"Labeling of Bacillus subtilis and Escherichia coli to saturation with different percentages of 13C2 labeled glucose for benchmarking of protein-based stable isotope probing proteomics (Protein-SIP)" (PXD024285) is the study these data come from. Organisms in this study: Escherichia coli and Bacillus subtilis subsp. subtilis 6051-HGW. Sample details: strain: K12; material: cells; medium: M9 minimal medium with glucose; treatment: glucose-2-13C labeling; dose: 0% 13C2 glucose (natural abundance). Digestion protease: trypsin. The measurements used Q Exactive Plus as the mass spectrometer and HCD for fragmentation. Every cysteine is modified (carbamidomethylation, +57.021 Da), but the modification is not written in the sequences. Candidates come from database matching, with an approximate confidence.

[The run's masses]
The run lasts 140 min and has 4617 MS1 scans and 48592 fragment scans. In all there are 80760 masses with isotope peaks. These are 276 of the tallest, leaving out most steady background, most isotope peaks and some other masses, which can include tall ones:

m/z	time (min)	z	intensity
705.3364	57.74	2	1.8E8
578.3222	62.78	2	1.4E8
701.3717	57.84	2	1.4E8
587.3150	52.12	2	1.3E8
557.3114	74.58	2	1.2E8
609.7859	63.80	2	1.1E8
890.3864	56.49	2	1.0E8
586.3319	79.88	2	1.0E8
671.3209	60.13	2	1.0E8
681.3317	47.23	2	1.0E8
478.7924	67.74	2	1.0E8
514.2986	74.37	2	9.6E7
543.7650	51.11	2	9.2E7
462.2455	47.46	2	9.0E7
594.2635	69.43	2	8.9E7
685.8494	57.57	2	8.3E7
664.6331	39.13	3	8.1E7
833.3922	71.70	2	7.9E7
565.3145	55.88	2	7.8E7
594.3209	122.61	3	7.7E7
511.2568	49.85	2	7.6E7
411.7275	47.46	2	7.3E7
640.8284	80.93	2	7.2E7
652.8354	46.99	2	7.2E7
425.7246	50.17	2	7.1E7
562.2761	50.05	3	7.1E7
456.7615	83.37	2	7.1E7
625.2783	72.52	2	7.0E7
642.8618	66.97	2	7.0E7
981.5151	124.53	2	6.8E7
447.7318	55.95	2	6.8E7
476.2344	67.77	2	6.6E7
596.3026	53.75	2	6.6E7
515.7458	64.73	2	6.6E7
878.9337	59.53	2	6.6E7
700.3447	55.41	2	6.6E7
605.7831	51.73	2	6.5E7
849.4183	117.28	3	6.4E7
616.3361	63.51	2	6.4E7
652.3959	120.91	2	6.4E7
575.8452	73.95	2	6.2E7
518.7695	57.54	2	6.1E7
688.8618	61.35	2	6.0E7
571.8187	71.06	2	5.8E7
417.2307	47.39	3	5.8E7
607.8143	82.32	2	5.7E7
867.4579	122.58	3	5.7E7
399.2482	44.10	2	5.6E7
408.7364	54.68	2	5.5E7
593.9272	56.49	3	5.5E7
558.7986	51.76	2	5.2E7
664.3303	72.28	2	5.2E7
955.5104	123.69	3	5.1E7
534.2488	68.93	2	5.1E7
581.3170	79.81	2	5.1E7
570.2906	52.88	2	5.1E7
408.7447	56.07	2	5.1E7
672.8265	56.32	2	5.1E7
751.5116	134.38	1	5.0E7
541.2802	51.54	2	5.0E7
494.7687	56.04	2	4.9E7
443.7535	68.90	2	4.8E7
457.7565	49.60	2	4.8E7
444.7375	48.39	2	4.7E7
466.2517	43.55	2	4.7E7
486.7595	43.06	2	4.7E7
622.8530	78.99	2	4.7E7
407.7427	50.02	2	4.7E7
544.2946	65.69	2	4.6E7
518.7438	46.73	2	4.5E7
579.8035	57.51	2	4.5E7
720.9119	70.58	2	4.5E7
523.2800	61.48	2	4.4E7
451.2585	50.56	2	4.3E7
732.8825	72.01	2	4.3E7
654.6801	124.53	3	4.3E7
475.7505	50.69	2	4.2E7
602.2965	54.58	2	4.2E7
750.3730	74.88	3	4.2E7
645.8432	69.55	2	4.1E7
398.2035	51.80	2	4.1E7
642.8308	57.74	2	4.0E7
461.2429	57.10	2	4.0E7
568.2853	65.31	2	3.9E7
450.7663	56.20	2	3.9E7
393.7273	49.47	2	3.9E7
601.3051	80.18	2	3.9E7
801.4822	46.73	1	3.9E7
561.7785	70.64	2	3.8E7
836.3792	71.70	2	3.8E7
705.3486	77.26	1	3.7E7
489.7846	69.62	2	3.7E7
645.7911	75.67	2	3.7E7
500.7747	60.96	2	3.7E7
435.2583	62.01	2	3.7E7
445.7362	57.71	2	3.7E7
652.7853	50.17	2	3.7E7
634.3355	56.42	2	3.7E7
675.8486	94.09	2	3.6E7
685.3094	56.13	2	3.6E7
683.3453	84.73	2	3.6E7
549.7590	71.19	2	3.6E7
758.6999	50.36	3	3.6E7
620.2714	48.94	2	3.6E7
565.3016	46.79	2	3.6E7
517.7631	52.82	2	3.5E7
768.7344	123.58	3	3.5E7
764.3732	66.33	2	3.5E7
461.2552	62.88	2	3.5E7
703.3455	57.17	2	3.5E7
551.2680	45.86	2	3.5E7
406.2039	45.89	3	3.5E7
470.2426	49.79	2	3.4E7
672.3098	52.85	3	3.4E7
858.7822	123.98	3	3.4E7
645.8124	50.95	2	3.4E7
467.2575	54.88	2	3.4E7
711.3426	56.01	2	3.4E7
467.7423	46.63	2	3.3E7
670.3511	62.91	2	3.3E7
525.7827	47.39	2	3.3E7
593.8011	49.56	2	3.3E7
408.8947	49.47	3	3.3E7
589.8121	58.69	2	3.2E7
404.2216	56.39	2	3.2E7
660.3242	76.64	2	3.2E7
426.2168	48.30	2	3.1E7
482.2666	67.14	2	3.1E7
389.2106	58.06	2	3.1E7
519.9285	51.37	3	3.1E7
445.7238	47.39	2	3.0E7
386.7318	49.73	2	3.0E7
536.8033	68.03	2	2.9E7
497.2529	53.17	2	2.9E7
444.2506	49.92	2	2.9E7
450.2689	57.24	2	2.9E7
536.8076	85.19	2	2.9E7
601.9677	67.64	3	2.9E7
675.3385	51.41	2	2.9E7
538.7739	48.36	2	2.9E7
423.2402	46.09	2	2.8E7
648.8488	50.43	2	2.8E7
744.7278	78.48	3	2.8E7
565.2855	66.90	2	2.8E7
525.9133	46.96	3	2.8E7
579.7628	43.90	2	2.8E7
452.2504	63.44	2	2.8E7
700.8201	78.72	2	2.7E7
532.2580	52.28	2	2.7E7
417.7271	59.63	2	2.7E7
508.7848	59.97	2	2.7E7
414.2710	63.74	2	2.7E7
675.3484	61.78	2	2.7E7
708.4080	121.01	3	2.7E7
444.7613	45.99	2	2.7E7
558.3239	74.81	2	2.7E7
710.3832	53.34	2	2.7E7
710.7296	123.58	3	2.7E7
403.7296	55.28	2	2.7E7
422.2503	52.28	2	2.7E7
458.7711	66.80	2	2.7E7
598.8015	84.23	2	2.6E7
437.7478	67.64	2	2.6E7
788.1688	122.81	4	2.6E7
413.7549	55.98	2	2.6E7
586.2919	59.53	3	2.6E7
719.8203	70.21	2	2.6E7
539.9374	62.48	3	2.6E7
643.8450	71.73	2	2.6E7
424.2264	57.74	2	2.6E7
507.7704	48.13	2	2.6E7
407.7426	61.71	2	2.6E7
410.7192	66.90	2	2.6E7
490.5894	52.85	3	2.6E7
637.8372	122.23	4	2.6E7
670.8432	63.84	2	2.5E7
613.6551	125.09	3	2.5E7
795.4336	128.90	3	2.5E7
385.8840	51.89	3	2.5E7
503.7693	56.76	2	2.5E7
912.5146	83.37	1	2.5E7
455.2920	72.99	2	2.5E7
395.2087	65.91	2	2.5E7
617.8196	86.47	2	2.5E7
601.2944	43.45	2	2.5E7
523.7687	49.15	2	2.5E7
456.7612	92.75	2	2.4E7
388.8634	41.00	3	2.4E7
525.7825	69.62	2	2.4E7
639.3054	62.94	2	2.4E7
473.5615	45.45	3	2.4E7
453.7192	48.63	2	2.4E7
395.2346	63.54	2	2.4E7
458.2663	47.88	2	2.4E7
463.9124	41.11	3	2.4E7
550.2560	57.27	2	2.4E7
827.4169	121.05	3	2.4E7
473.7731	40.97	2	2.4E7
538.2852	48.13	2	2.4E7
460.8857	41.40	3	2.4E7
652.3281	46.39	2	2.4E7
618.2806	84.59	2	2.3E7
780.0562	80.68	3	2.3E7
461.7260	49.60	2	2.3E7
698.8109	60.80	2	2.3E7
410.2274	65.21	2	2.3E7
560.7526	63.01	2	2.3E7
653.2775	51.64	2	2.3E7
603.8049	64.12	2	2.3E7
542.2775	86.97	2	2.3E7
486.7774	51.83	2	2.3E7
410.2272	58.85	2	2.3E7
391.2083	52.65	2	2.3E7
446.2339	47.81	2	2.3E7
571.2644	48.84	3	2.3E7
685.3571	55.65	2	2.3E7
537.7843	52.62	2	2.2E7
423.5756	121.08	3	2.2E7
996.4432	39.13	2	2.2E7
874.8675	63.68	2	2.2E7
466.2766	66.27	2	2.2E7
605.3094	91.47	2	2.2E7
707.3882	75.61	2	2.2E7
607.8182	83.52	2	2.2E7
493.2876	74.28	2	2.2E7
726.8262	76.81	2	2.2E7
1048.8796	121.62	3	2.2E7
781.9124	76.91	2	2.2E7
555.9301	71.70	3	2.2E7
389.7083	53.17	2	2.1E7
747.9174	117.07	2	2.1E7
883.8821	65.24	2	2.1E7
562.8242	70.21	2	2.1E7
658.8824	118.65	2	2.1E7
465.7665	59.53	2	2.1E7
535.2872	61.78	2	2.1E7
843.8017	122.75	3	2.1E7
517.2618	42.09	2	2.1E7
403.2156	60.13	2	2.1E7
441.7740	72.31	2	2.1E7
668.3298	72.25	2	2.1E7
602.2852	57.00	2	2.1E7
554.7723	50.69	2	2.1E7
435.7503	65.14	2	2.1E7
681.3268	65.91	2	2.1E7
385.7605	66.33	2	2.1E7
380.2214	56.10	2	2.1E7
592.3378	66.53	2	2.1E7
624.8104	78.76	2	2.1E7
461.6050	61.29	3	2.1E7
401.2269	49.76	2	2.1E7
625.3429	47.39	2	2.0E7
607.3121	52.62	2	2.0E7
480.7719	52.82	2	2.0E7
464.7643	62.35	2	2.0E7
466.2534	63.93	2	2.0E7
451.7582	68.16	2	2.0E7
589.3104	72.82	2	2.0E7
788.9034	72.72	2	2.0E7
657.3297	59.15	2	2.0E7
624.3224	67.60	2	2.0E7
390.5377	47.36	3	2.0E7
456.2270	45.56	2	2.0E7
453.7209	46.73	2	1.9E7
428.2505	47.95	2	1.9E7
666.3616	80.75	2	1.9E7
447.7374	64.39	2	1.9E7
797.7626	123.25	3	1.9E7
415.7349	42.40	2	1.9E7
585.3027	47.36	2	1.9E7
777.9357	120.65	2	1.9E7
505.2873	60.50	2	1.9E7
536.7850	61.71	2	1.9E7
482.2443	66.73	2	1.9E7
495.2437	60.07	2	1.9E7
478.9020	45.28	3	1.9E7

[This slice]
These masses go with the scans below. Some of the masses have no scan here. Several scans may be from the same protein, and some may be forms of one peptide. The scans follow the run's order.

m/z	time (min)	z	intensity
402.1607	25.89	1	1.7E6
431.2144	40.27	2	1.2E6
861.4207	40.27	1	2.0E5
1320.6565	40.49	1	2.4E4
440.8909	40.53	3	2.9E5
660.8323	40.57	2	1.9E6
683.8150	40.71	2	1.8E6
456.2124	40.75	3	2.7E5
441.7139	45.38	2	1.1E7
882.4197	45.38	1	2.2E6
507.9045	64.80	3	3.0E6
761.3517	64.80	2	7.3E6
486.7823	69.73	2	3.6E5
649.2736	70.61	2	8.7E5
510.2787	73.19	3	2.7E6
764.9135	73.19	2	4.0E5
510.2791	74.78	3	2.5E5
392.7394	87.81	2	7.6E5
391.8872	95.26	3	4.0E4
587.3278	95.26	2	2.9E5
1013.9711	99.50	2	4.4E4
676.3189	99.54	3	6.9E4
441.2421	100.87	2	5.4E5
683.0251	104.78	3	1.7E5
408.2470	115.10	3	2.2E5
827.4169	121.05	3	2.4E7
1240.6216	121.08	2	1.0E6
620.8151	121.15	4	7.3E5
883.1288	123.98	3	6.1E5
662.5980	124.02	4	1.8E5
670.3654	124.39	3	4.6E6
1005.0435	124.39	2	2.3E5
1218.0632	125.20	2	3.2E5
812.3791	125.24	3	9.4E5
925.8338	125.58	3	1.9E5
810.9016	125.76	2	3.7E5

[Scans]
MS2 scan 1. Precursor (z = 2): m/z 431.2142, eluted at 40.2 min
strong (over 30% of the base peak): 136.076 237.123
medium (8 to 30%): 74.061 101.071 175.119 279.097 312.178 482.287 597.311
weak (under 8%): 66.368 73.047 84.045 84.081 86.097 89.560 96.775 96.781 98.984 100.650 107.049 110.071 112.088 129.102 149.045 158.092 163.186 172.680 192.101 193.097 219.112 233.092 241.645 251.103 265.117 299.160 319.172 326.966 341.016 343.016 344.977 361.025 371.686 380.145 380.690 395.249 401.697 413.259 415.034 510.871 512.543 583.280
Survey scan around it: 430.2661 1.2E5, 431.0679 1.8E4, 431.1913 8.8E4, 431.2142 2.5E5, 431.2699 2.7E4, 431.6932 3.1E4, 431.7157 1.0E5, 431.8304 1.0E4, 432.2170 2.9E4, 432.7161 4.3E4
Matches: {"TYDGIHR": "secure"}
Source protein: Putative peroxiredoxin bcp (bcp, P0AE54)
Annotated peaks:
a1 74.061
Imm-L/I 86.097
Imm-H 110.071
Imm-R-NH3 112.088
Imm-Y 136.076
y1-NH3 158.092
y1 175.119
a2 237.123
y4^2 241.645
int. YD-CO 251.103
b2 265.117
int. YD 279.097
y5^2 299.160
y2 312.178
y6-H2O^2 371.686
b3 380.145
y6^2 380.690
y4 482.287
y5 597.311

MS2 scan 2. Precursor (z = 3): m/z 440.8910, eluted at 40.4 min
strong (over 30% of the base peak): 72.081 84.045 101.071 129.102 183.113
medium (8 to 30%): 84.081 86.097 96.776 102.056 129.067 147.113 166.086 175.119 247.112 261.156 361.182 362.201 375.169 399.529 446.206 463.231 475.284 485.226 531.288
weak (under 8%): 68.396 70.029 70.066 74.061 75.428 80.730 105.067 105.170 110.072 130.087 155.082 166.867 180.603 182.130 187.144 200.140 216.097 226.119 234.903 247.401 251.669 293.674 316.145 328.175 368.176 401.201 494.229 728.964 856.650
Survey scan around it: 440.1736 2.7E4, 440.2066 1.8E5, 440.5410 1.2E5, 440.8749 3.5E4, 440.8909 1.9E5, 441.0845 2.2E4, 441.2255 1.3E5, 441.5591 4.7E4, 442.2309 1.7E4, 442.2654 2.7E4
Matches: {"VM[Oxidation]QAQGSQLTNK": "secure"}
Source protein: Serine hydroxymethyltransferase (glyA, Q8XA55)
Annotated peaks:
Imm-V 72.081
y1^2 74.061
Imm-Q-NH3 84.045
Imm-K-NH3 84.081
Imm-L/I 86.097
Imm-Q 101.071
y1-H2O 129.102
y1-NH3 130.087
y1 147.113
b2-CH4SO 183.113
b2 247.112
y2 261.156
y3 362.201
b3 375.169
b4 446.206
y4 475.284

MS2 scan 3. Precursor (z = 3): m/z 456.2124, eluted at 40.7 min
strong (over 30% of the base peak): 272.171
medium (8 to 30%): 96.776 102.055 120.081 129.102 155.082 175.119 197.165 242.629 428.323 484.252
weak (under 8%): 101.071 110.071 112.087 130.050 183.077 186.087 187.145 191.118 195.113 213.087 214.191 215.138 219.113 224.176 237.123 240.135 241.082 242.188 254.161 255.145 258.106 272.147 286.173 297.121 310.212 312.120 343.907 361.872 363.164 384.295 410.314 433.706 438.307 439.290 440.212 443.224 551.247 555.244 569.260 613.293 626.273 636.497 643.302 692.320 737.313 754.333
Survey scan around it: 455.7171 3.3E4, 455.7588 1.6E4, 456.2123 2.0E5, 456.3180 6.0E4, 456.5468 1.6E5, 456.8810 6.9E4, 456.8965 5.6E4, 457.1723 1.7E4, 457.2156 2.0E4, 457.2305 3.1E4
Matches: {"[Gln->pyro-Glu]-QAEKEGQEPDPR": "secure"}
Source protein: Phosphoenolpyruvate carboxylase (ppc, P00864)
Annotated peaks:
Imm-Q 101.071
Imm-E 102.055
Imm-R-NH3 112.087
a2 155.082
y1 175.119
b2 183.077
int. GQ 186.087
int. PD 213.087
y4^2 242.629
y2-H2O 254.161
y2-NH3 255.145
int. QE 258.106
y2 272.171
b3 312.120
b4 440.212
int. KEGQ 443.224
y4 484.252
b5-H2O 551.247
b5 569.260
y5 613.293
b6 626.273
b7-NH3 737.313
b7 754.333

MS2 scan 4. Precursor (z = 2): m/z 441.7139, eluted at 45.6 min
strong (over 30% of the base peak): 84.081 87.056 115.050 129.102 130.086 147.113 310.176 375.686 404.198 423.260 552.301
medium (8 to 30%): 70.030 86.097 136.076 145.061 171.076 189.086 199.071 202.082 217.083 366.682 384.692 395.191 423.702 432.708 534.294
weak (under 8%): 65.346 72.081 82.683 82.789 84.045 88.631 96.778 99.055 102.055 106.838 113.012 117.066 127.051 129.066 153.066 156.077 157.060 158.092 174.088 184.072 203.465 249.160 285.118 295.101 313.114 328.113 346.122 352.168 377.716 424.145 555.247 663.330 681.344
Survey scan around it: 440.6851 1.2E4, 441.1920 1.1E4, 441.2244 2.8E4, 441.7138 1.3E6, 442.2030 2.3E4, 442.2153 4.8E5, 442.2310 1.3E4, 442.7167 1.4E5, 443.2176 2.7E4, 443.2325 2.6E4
Matches: {"GGSEELYK": "secure"}
Source protein: Serine hydroxymethyltransferase (glyA, Q8XA55)
Annotated peaks:
Imm-E-H2O 84.045
Imm-K-NH3 84.081
Imm-L/I 86.097
a2 87.056
Imm-E 102.055
b2 115.050
int. GS-CO 117.066
int. GS-H2O 127.051
y1-H2O 129.102
y1-NH3 130.086
Imm-Y 136.076
int. GS 145.061
y1 147.113
a3 174.088
b3-H2O 184.072
int. SE-CO 189.086
int. SE-H2O 199.071
b3 202.082
int. SE 217.083
y2 310.176
b4-H2O 313.114
int. SEE-H2O 328.113
int. SEE 346.122
y6-H2O^2 375.686
y6^2 384.692
y7-H2O^2 404.198
y3 423.260
precursor-H2O^2 432.708
y4-H2O 534.294
y4 552.301
b6-H2O 555.247
y5-H2O 663.330
y5 681.344

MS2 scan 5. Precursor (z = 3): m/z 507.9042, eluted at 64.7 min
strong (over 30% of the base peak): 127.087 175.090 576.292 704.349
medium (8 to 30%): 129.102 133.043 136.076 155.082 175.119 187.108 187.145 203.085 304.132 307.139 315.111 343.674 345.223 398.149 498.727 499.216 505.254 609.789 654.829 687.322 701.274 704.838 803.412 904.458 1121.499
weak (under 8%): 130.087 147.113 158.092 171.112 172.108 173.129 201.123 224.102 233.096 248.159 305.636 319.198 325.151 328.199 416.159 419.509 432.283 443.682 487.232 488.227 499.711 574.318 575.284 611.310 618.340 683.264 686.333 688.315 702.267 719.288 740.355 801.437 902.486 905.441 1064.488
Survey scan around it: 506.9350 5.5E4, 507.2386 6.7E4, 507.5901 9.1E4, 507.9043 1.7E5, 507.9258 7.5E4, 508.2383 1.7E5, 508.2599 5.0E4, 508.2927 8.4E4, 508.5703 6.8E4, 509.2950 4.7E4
Matches: {"AMTPGCTVQACGLR": "secure"}
Source protein: Putative peroxiredoxin bcp (bcp, P0AE54)
Annotated peaks:
int. PG-CO 127.087
Imm-C(cam) 133.043
int. PG 155.082
y1-NH3 158.092
int. GL 171.112
int. TV-CO 173.129
a2 175.090
y1 175.119
int. TV 201.123
b2 203.085
int. MT 233.096
b3 304.132
int. PGC 315.111
y3-NH3 328.199
y3 345.223
int. TPGC 416.159
y4-NH3 488.227
y4 505.254
y5 576.292
y11^2 609.789
y6-NH3 687.322
b7-H2O 701.274
y6 704.349
b7 719.288
y7 803.412
y8 904.458
y9 1064.488
Probable co-eluting peptide: IDRPEEYADIATK/3 at m/z 507.59, with y1 147.113, y2 248.159, y3 319.198, y4 432.283, b5 611.310, y6 618.340, b6 740.355

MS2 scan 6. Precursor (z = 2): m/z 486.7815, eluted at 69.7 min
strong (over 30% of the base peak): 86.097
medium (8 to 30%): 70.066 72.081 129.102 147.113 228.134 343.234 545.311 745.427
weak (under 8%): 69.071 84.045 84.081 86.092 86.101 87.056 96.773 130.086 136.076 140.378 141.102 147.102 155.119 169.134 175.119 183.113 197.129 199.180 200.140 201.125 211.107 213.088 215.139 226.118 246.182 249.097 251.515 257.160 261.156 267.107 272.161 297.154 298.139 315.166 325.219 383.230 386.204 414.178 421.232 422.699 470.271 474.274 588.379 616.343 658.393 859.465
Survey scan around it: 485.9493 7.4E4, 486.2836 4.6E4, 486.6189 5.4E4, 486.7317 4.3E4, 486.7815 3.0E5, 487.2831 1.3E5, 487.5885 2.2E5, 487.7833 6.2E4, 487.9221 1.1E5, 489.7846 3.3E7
Matches: {"INSLAMPVK": "secure"}
Source protein: Iron-sulfur cluster assembly protein SufD (sufD, P77689)
Annotated peaks:
Imm-P 70.066
Imm-V 72.081
Imm-K-NH3 84.081
Imm-L/I 86.097
Imm-N 87.056
y1-H2O 129.102
y1-NH3 130.086
y1 147.113
int. PV-CO 169.134
int. SL-H2O 183.113
int. PV 197.129
a2 200.140
int. SL 201.125
b2-NH3 211.107
b2 228.134
y2 246.182
int. SLA 272.161
b3-H2O 297.154
b3-NH3 298.139
b3 315.166
y3 343.234
int. NSLA 386.204
y8-H2O^2 421.232
y4 474.274
y5 545.311
y6 658.393
y7 745.427
y8 859.465

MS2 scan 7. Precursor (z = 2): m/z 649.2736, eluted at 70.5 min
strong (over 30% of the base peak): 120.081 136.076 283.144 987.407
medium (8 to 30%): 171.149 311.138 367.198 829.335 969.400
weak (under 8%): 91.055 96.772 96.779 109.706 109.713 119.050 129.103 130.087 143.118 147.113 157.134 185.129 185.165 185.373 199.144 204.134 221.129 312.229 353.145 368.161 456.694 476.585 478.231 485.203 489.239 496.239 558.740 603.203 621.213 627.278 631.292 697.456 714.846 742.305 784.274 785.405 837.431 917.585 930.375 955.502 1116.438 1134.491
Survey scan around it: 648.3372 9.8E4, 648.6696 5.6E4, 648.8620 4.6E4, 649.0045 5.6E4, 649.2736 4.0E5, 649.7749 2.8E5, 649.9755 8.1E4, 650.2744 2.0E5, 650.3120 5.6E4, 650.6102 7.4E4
Matches: {"YFGTSDMEYGK": "secure"}
Source protein: Phosphopentomutase (deoB, P0A6K8)
Annotated peaks:
Imm-F 120.081
y1-H2O 129.103
y1-NH3 130.087
Imm-Y 136.076
y1 147.113
y2 204.134
a2 283.144
b2 311.138
y3 367.198
b3 368.161
y8-H2O^2 456.694
y4-H2O 478.231
y9-H2O^2 485.203
y4 496.239
y10-H2O^2 558.740
y5 627.278
y6 742.305
y7 829.335
y8 930.375
y9-H2O 969.400
y9 987.407
y10 1134.491

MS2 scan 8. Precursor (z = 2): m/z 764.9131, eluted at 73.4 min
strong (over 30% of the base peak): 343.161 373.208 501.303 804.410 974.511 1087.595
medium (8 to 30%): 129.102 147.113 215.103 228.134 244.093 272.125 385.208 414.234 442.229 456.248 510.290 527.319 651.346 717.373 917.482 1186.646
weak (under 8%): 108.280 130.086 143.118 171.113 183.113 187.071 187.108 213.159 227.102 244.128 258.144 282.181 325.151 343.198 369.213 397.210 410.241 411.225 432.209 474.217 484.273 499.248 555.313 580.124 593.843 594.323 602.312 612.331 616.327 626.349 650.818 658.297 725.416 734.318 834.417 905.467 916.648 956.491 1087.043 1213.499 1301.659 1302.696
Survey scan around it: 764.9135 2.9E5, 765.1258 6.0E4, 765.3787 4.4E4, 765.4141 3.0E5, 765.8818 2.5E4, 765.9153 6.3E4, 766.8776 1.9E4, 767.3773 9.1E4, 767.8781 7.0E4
Matches: {"AGVDVLGISTDKPEK": "secure"}
Source protein: Putative peroxiredoxin bcp (bcp, P0AE54)
Annotated peaks:
y1-H2O 129.102
y1-NH3 130.086
int. LG-CO 143.118
y1 147.113
int. LG 171.113
int. VD-CO 187.108
int. VL 213.159
int. VD 215.103
int. PE 227.102
b3 228.134
int. DK 244.128
y2-H2O 258.144
int. GVD 272.125
b4-H2O 325.151
b4 343.161
y3 373.208
int. DVLG 385.208
a5 414.234
int. STDK 432.209
b5 442.229
y4-NH3 484.273
y4 501.303
a6 527.319
b6 555.313
y11^2 593.843
b7-H2O 594.323
b7 612.331
y5 616.327
y12^2 651.346
y6 717.373
b8 725.416
y7 804.410
y8 917.482
y9-H2O 956.491
y9 974.511
y10 1087.595
y11 1186.646

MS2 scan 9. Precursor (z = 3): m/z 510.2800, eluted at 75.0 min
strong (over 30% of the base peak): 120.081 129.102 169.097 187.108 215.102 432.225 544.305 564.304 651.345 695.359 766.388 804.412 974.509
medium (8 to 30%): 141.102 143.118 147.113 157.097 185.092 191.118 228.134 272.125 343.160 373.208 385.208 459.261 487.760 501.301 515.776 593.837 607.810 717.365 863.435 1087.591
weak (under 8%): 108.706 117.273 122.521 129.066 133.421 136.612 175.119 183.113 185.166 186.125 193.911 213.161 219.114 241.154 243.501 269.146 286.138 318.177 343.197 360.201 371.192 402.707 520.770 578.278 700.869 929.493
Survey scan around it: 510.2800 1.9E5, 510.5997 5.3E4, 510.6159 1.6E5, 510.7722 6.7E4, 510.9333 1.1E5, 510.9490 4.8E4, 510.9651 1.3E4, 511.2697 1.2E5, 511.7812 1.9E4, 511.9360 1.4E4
The same neutral mass as scan 8, at another charge, but 2 min later. Recurring here: that scan's y1, y3, y4, y7, y9, y10, y11^2 and y12^2.
Matches: {"AGVDVLGISTDKPEK": "secure"}
Source protein: Putative peroxiredoxin bcp (bcp, P0AE54)
Annotated peaks:
b2 129.066
y1-H2O 129.102
y1 147.113
y3^2 187.108
b3 228.134
int. GVD 272.125
b4 343.160
int. GVDV 371.192
y3 373.208
int. DVLG 385.208
y7^2 402.707
y9^2 487.760
y4 501.301
y10^2 544.305
y11^2 593.837
y12^2 651.345
y7 804.412
y9 974.509
y10 1087.591

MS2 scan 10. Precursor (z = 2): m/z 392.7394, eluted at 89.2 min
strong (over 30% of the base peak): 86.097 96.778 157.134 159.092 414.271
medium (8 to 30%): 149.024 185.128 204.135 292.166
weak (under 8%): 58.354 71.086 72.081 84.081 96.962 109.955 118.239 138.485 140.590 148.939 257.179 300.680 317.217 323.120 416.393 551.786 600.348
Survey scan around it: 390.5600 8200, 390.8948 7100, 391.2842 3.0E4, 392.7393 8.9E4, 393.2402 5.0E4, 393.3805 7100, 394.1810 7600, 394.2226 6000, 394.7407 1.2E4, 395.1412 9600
Matches: {"ALWPLGK": "secure"}
Source protein: Phosphoenolpyruvate carboxylase (ppc, P00864)
Annotated peaks:
Imm-K-NH3 84.081
Imm-L/I 86.097
a2 157.134
Imm-W 159.092
b2 185.128
y2 204.135
y5-NH3^2 292.166
y5^2 300.680
y3 317.217
y4 414.271
y5 600.348

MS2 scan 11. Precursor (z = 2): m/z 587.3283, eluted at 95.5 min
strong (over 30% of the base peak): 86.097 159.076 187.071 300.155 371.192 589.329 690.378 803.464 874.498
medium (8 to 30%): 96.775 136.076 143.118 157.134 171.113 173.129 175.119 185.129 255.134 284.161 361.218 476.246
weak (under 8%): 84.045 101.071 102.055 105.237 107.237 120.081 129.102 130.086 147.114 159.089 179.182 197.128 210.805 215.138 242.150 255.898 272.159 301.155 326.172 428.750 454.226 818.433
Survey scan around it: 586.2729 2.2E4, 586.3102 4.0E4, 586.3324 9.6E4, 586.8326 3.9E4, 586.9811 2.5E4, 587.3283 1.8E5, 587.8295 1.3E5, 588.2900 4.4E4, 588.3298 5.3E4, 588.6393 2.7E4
Matches: {"DALALTLDSVR": "secure"}
Source protein: Iron-sulfur cluster assembly protein SufD (sufD, P77689)
Annotated peaks:
Imm-L/I 86.097
int. AL-CO 157.134
a2 159.076
y1 175.119
int. AL 185.129
b2 187.071
int. LT-H2O 197.128
int. LT 215.138
a3 272.159
b3 300.155
y3 361.218
b4 371.192
y8-H2O^2 428.750
y4 476.246
y5 589.329
y6 690.378
y7 803.464
y8 874.498

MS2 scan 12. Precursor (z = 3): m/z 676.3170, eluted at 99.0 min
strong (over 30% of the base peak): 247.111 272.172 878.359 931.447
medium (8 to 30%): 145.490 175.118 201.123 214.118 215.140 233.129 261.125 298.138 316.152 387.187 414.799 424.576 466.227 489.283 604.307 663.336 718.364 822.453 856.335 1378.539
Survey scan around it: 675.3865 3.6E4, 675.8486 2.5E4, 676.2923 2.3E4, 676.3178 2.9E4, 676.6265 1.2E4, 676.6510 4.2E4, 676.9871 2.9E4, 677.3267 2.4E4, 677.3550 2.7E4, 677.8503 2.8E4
Matches: {"DSLAIFGNDYPTEDGTGVR": "probable"}
Source protein: UDP-glucose 4-epimerase (galE, P09147)
Annotated peaks:
y1 175.118
b3-H2O 298.138
b3 316.152
b4 387.187
y9^2 466.227
y5 489.283
y6 604.307
y9 931.447

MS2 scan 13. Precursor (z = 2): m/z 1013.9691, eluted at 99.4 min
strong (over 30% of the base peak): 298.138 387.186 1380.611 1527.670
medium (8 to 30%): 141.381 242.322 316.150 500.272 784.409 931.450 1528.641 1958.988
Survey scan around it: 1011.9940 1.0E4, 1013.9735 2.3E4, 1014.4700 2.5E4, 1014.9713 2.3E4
The same neutral mass as scan 12, in a different charge state and at about the same time. Shared peaks include scan 12's b3, b4 and y9.
Matches: {"DSLAIFGNDYPTEDGTGVR": "probable"}
Source protein: UDP-glucose 4-epimerase (galE, P09147)
Annotated peaks:
b3-H2O 298.138
b3 316.150
b4 387.186
b5 500.272
y9 931.450
y13 1380.611
y14 1527.670

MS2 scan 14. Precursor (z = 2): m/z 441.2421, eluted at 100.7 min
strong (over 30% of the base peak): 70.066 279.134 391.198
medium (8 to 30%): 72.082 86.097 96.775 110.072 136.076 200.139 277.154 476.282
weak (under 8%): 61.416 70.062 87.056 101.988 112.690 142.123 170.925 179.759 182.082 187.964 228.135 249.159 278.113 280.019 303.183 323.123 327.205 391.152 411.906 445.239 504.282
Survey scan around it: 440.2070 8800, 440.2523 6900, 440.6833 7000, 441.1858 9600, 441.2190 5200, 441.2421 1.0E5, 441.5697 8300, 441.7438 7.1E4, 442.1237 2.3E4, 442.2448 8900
Matches: {"LYNIVPY": "probable"}
Source protein: Serine hydroxymethyltransferase (glyA, Q8XA55)
Annotated peaks:
Imm-P 70.066
Imm-V 72.082
Imm-L/I 86.097
Imm-N 87.056
Imm-Y 136.076
y1 182.082
int. NI-CO 200.139
int. NI 228.135
a2 249.159
b2 277.154
int. YN 278.113
y2 279.134
int. NIV 327.205
b3 391.198
b4 504.282

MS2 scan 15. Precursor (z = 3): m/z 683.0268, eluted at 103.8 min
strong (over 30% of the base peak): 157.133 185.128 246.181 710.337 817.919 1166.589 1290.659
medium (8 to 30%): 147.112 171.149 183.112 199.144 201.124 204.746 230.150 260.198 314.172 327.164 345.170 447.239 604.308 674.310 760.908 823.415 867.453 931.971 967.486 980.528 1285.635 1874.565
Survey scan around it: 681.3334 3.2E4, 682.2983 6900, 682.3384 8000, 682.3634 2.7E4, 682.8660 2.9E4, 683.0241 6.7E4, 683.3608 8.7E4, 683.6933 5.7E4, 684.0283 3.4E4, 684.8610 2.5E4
Matches: {"LAEVDTKPQLEIYADDVK": "secure"}
Source protein: Iron-sulfur cluster assembly protein SufD (sufD, P77689)
Annotated peaks:
y1 147.112
a2 157.133
b2 185.128
int. TK 230.150
y2 246.181
b3 314.172
b11-NH3^2 604.308
y6 710.337
y14^2 817.919
y7 823.415
y15^2 867.453
y16^2 931.971
y17^2 967.486
y11 1290.659

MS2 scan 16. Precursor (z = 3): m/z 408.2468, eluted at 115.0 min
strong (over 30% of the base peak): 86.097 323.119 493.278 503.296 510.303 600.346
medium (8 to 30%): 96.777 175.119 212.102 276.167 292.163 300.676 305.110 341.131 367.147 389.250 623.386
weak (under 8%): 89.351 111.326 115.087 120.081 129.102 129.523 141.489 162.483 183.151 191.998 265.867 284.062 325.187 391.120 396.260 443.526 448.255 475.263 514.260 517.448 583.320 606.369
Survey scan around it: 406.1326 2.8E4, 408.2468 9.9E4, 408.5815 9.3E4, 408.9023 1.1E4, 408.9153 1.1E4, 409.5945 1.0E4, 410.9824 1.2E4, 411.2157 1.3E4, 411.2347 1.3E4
Matches: {"KGPLNLPNLTR": "secure"}
Source protein: Phosphopentomutase (deoB, P0A6K8)
Annotated peaks:
Imm-L/I 86.097
y1 175.119
int. PN 212.102
y2 276.167
y5-NH3^2 292.163
y5^2 300.676
int. PLN 325.187
y3 389.250
b4 396.260
b5-NH3 493.278
y4 503.296
b5 510.303
y5-NH3 583.320
y5 600.346
b6 623.386

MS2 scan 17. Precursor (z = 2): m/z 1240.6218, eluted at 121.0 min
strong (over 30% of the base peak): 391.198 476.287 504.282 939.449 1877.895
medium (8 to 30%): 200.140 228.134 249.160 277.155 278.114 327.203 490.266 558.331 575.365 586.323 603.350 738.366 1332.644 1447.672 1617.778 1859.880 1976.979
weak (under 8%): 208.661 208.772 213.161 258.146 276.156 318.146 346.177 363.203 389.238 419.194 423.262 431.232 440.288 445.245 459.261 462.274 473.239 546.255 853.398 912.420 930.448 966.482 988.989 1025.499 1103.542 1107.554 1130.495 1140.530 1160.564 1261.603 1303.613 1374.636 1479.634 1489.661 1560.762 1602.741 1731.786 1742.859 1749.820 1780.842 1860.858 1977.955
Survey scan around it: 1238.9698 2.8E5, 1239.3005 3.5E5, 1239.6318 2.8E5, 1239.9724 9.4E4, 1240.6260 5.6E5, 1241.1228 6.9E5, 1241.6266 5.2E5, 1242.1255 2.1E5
Relative to scan 14, the neutral mass is about 1598.76 Da heavier. Recurring here: scan 14's b2, b3 and b4. Moved by the same mass: that scan's y1 to 1780.842 (y16 here), y2 to 1877.895 (y17 here).
Matches: {"LYNIVPYGIDATGHIDYADLEK": "secure"}
Source protein: Serine hydroxymethyltransferase (glyA, Q8XA55)
Annotated peaks:
int. NI-CO 200.140
int. IV 213.161
int. NI 228.134
a2 249.160
y2-H2O 258.146
y2 276.156
b2 277.155
int. YN 278.114
int. PYG 318.146
int. NIV 327.203
a3 363.203
y3 389.238
b3 391.198
int. PYGI 431.232
a4 476.287
int. YNIV 490.266
b4 504.282
int. PYGID 546.255
b5-NH3 586.323
b5 603.350
y6 738.366
y7 853.398
y17-H2O^2 930.448
y17^2 939.449
y8 966.482
b18^2 988.989
y9 1103.542
y10 1160.564
y11 1261.603
y12 1332.644
y13 1447.672
y14 1560.762
y15 1617.778
y16 1780.842
y17-H2O 1859.880
y17-NH3 1860.858
y17 1877.895
b18 1976.979

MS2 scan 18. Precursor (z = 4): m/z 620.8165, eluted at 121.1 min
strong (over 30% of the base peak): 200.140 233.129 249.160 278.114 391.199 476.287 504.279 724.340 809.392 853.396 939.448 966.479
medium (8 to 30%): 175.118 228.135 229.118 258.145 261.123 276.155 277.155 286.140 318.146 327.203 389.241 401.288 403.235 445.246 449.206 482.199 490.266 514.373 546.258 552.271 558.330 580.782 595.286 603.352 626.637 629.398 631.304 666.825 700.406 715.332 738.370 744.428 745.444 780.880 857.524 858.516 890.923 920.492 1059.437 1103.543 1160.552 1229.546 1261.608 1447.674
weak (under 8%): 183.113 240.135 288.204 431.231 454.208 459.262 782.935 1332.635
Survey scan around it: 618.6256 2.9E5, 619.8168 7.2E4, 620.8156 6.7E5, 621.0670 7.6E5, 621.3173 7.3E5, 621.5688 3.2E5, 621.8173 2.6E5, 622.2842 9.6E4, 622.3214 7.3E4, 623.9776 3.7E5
The same neutral mass as scan 17, in a different charge state and at about the same time. Shared peaks include scan 17's y7, y8, y9, y10, y11, y12, y13 and y17^2.
Matches: {"LYNIVPYGIDATGHIDYADLEK": "secure"}
Source protein: Serine hydroxymethyltransferase (glyA, Q8XA55)
Annotated peaks:
int. NI-CO 200.140
int. NI 228.135
int. ID 229.118
int. PY-CO 233.129
a2 249.160
y2-H2O 258.145
int. PY 261.123
y2 276.155
b2 277.155
int. YN 278.114
int. GID 286.140
int. PYG 318.146
int. NIV 327.203
y3 389.241
b3 391.199
int. PYGI 431.231
int. YGID 449.206
a4 476.287
int. YNIV 490.266
b4 504.279
int. PYGID 546.258
y9^2 552.271
y10^2 580.782
b5 603.352
y17^3 626.637
y11^2 631.304
y12^2 666.825
b6 700.406
y13-H2O^2 715.332
y13^2 724.340
y6 738.370
y14^2 780.880
y15^2 809.392
y7 853.396
y16^2 890.923
b8 920.492
y17^2 939.448
y8 966.479
y9 1103.543
y10 1160.552
y11 1261.608
y12 1332.635
y13 1447.674
Probable co-eluting peptide: GPIEFSNQELDDLIIR/3 at m/z 620.32, with y1 175.118, y2 288.204, y3 401.288, y4 514.373, y5 629.398, y6 744.428

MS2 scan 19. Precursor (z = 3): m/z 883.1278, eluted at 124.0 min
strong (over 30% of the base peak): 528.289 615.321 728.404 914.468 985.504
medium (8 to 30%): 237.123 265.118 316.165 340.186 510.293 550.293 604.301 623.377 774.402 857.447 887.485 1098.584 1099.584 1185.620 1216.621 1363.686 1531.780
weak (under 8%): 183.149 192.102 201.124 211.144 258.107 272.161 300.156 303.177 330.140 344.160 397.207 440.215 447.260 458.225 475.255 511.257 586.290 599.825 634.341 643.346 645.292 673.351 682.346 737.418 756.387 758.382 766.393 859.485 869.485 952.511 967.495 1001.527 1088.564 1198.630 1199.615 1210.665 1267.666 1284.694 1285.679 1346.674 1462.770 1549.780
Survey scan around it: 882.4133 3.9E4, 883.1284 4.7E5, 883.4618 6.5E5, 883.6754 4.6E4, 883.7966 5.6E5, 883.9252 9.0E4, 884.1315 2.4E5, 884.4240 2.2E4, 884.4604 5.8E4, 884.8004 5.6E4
Matches: {"YTPLEGLINSQFVSIAGEISPQQR": "secure"}
Source protein: Iron-sulfur cluster assembly protein SufD (sufD, P77689)
Annotated peaks:
int. PL-CO 183.149
int. SI 201.124
int. PL 211.144
a2 237.123
int. AGE 258.107
b2 265.118
int. SIA 272.161
int. LEG 300.156
y2 303.177
int. NSQ 330.140
int. PLE 340.186
b3-H2O 344.160
int. PLEG 397.207
a4 447.260
b4 475.255
int. PLEGL 510.293
y4-NH3 511.257
y4 528.289
b5-H2O 586.290
b5 604.301
y5 615.321
int. PLEGLI 623.377
y12-NH3^2 634.341
y6 728.404
b7-H2O 756.387
b7 774.402
y7 857.447
b8 887.485
y8 914.468
y9-H2O 967.495
y9 985.504
b9 1001.527
b10 1088.564
y10 1098.584
y10+i 1099.584
y11 1185.620
b11 1216.621
y12-NH3 1267.666
y12 1284.694
b12 1363.686
b14-H2O 1531.780
b14 1549.780

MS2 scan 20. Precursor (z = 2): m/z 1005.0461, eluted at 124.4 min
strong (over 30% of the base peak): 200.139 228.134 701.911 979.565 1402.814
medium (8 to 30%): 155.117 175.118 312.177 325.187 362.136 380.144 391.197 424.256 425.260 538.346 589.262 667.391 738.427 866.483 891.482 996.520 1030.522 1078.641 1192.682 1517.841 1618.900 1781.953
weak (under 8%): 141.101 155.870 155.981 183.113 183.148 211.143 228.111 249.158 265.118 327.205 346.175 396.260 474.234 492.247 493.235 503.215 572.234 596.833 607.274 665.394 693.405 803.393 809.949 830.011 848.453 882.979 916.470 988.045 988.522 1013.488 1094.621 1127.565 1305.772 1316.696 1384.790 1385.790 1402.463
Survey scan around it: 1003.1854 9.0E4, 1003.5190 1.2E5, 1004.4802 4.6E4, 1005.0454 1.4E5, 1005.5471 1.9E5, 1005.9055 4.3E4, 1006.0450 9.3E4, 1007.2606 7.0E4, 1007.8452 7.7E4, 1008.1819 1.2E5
Matches: {"NIYTDPLNVLQAELLHR": "secure"}
Source protein: Phosphoenolpyruvate carboxylase (ppc, P00864)
Annotated peaks:
y1 175.118
int. PL-CO 183.148
a2 200.139
int. PL 211.143
b2 228.134
int. YT 265.118
y2 312.177
int. PLN 325.187
int. LNV 327.205
int. YTD-H2O 362.136
int. YTD 380.144
b3 391.197
int. PLNV 424.256
y3 425.260
b4-H2O 474.234
b4 492.247
y4 538.346
b5-H2O 589.262
b5 607.274
int. PLNVLQ 665.394
y5 667.391
y12-NH3^2 693.405
y12^2 701.911
y6 738.427
y14^2 809.949
y7 866.483
y15-NH3^2 882.979
y15^2 891.482
y8 979.565
precursor-NH3^2 996.520
b9-NH3 1013.488
b9 1030.522
y9 1078.641
y10 1192.682
y11 1305.772
y12-H2O 1384.790
y12-NH3 1385.790
y12 1402.814
y13 1517.841
y14 1618.900
y15 1781.953

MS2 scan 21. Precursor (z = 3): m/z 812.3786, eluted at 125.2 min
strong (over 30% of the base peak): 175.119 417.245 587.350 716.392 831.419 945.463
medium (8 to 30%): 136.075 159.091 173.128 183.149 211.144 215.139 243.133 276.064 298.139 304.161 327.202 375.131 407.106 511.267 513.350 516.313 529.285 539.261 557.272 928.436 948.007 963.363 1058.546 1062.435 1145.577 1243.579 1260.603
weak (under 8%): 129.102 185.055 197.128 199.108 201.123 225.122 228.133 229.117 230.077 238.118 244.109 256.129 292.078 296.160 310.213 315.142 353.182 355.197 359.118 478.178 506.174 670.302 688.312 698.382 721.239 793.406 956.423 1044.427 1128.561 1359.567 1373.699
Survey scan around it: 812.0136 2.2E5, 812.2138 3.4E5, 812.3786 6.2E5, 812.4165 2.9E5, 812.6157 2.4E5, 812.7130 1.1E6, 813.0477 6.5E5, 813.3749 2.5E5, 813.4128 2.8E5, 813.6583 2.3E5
Matches: {"ELAGWMCDVLDSINDEAVIER": "secure"}
Source protein: Serine hydroxymethyltransferase (glyA, Q8XA55)
Annotated peaks:
Imm-W 159.091
int. SI-CO 173.128
y1 175.119
int. SI 201.123
a2 215.139
b2-H2O 225.122
int. IN 228.133
int. LD 229.117
int. ND 230.077
b2 243.133
int. GW 244.109
int. CD 276.064
int. MC 292.078
b3-H2O 296.160
y2 304.161
int. AGW 315.142
b4-H2O 353.182
int. NDE 359.118
int. CDV 375.131
int. MCD 407.106
y3 417.245
int. MCDV 506.174
y4 516.313
b5-H2O 539.261
b5 557.272
y5 587.350
b6-H2O 670.302
b6 688.312
y6-H2O 698.382
y6 716.392
y7 831.419
y8-NH3 928.436
y8 945.463
b8 963.363
b9-H2O 1044.427
y9 1058.546
b9 1062.435
y10-NH3 1128.561
y10 1145.577
y11-NH3 1243.579
y11 1260.603
b12-H2O 1359.567
y12 1373.699

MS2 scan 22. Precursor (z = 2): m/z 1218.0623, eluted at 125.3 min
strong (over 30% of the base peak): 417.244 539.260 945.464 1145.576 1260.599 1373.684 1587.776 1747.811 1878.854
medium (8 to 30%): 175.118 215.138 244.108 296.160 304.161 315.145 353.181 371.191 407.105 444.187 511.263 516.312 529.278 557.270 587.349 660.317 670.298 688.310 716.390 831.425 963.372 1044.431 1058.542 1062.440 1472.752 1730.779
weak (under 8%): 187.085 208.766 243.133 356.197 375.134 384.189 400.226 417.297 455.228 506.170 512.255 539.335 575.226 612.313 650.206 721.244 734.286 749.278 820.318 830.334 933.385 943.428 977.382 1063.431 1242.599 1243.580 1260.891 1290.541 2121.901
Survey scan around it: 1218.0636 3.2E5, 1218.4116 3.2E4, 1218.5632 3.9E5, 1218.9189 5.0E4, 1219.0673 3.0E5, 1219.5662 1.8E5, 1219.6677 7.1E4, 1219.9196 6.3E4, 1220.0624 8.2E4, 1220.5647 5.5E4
The same neutral mass as scan 21, in a different charge state and at about the same time. Recurring here: scan 21's y5, y6, y7, y8, y9, y10, y11 and y12.
Matches: {"ELAGWMCDVLDSINDEAVIER": "secure"}
Source protein: Serine hydroxymethyltransferase (glyA, Q8XA55)
Annotated peaks:
y1 175.118
a2 215.138
b2 243.133
int. GW 244.108
b3-H2O 296.160
y2 304.161
int. AGW 315.145
b4-H2O 353.181
b4 371.191
int. CDV 375.134
int. MCD 407.105
y3 417.244
int. MCDV 506.170
y4 516.312
a5 529.278
b5-H2O 539.260
b5 557.270
y5 587.349
a6 660.317
b6-H2O 670.298
b6 688.310
y6 716.390
b7-H2O 830.334
y7 831.425
y8 945.464
b8 963.372
b9-H2O 1044.431
y9 1058.542
b9 1062.440
y10 1145.576
y11-H2O 1242.599
y11-NH3 1243.580
y11 1260.599
b11 1290.541
y12 1373.684
y13 1472.752
y14 1587.776
y15-NH3 1730.779
y15 1747.811
y16 1878.854

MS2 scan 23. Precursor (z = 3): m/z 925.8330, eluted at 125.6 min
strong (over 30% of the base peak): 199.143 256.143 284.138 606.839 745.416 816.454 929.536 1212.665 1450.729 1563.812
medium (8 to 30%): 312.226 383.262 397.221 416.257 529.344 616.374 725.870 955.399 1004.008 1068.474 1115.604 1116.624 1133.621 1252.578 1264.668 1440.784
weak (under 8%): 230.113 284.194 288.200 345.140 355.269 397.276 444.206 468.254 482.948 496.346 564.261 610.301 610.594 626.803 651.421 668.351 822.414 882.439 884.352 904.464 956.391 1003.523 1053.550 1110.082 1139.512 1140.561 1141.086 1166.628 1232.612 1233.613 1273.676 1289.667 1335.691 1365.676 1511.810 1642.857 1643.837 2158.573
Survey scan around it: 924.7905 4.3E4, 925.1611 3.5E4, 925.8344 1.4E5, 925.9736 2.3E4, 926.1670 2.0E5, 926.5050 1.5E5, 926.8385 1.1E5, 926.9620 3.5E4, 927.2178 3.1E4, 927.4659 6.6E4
Matches: {"VVLAIANDSHLMADLPWIAESIQLR": "secure"}
Source protein: Phosphoenolpyruvate carboxylase (ppc, P00864)
Annotated peaks:
b2 199.143
int. PW-CO 256.143
int. PW 284.138
int. VLA 284.194
y2 288.200
b3 312.226
a4 355.269
b4 383.262
int. LPW 397.221
int. VLAI 397.276
y3 416.257
b5 496.346
y4 529.344
y10^2 606.839
y5 616.374
b13^2 668.351
b14^2 725.870
y6 745.416
y7 816.454
b16-NH3^2 822.414
y8 929.536
b10-NH3 1003.523
y9 1115.604
b11 1133.621
y20^2 1140.561
y10 1212.665
y22^2 1232.612
b12 1264.668
b13 1335.691
y12 1440.784
b14 1450.729
y13 1511.810
b15 1563.812
y14 1642.857
b16-NH3 1643.837

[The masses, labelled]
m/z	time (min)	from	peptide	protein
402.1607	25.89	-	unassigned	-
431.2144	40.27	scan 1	TYDGIHR	bcp
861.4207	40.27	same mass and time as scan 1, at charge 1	TYDGIHR	bcp
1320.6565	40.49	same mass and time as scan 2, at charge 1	VM[Oxidation]QAQGSQLTNK	glyA
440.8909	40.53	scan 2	VM[Oxidation]QAQGSQLTNK	glyA
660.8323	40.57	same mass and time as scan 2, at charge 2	VM[Oxidation]QAQGSQLTNK	glyA
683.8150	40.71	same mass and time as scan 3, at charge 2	[Gln->pyro-Glu]-QAEKEGQEPDPR	ppc
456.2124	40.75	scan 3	[Gln->pyro-Glu]-QAEKEGQEPDPR	ppc
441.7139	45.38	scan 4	GGSEELYK	glyA
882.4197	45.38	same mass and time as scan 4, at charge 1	GGSEELYK	glyA
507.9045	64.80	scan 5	AMTPGCTVQACGLR	bcp
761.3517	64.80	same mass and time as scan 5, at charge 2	AMTPGCTVQACGLR	bcp
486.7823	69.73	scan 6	INSLAMPVK	sufD
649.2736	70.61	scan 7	YFGTSDMEYGK	deoB
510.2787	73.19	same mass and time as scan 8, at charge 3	AGVDVLGISTDKPEK	bcp
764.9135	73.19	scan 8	AGVDVLGISTDKPEK	bcp
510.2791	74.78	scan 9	AGVDVLGISTDKPEK	bcp
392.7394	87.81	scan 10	ALWPLGK	ppc
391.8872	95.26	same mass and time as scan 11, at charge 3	DALALTLDSVR	sufD
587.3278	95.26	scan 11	DALALTLDSVR	sufD
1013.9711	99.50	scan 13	DSLAIFGNDYPTEDGTGVR	galE
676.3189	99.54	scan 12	DSLAIFGNDYPTEDGTGVR	galE
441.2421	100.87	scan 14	LYNIVPY	glyA
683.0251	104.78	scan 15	LAEVDTKPQLEIYADDVK	sufD
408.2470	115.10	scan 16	KGPLNLPNLTR	deoB
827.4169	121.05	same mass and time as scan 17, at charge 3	LYNIVPYGIDATGHIDYADLEK	glyA
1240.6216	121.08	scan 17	LYNIVPYGIDATGHIDYADLEK	glyA
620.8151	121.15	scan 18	LYNIVPYGIDATGHIDYADLEK	glyA
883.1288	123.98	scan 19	YTPLEGLINSQFVSIAGEISPQQR	sufD
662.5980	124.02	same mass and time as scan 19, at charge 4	YTPLEGLINSQFVSIAGEISPQQR	sufD
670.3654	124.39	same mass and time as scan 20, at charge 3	NIYTDPLNVLQAELLHR	ppc
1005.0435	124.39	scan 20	NIYTDPLNVLQAELLHR	ppc
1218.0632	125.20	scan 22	ELAGWMCDVLDSINDEAVIER	glyA
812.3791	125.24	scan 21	ELAGWMCDVLDSINDEAVIER	glyA
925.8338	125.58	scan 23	VVLAIANDSHLMADLPWIAESIQLR	ppc
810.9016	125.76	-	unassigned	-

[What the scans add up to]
- Scans 1, 5, 8 and 9: 3 peptides of Putative peroxiredoxin bcp (bcp, P0AE54). These scans cover residues 41-54, 63-77 and 115-121 of its 156 residues.
- Scans 2, 4, 14, 17, 18, 21 and 22: 5 peptides of Serine hydroxymethyltransferase (glyA, Q8XA55). These scans cover residues 43-54, 139-160, 243-250 and 381-401 of its 417 residues.
- Scans 3, 10, 20 and 23: 4 peptides of Phosphoenolpyruvate carboxylase (ppc, P00864). These scans cover residues 790-796, 808-849 and 852-863 of its 883 residues.
- Scans 6, 11, 15 and 19: 4 peptides of Iron-sulfur cluster assembly protein SufD (sufD, P77689). These scans cover residues 51-85, 270-278 and 340-357 of its 423 residues.
- Scans 7 and 16: 2 peptides of Phosphopentomutase (deoB, P0A6K8). These scans cover residues 48-58 and 394-404 of its 407 residues.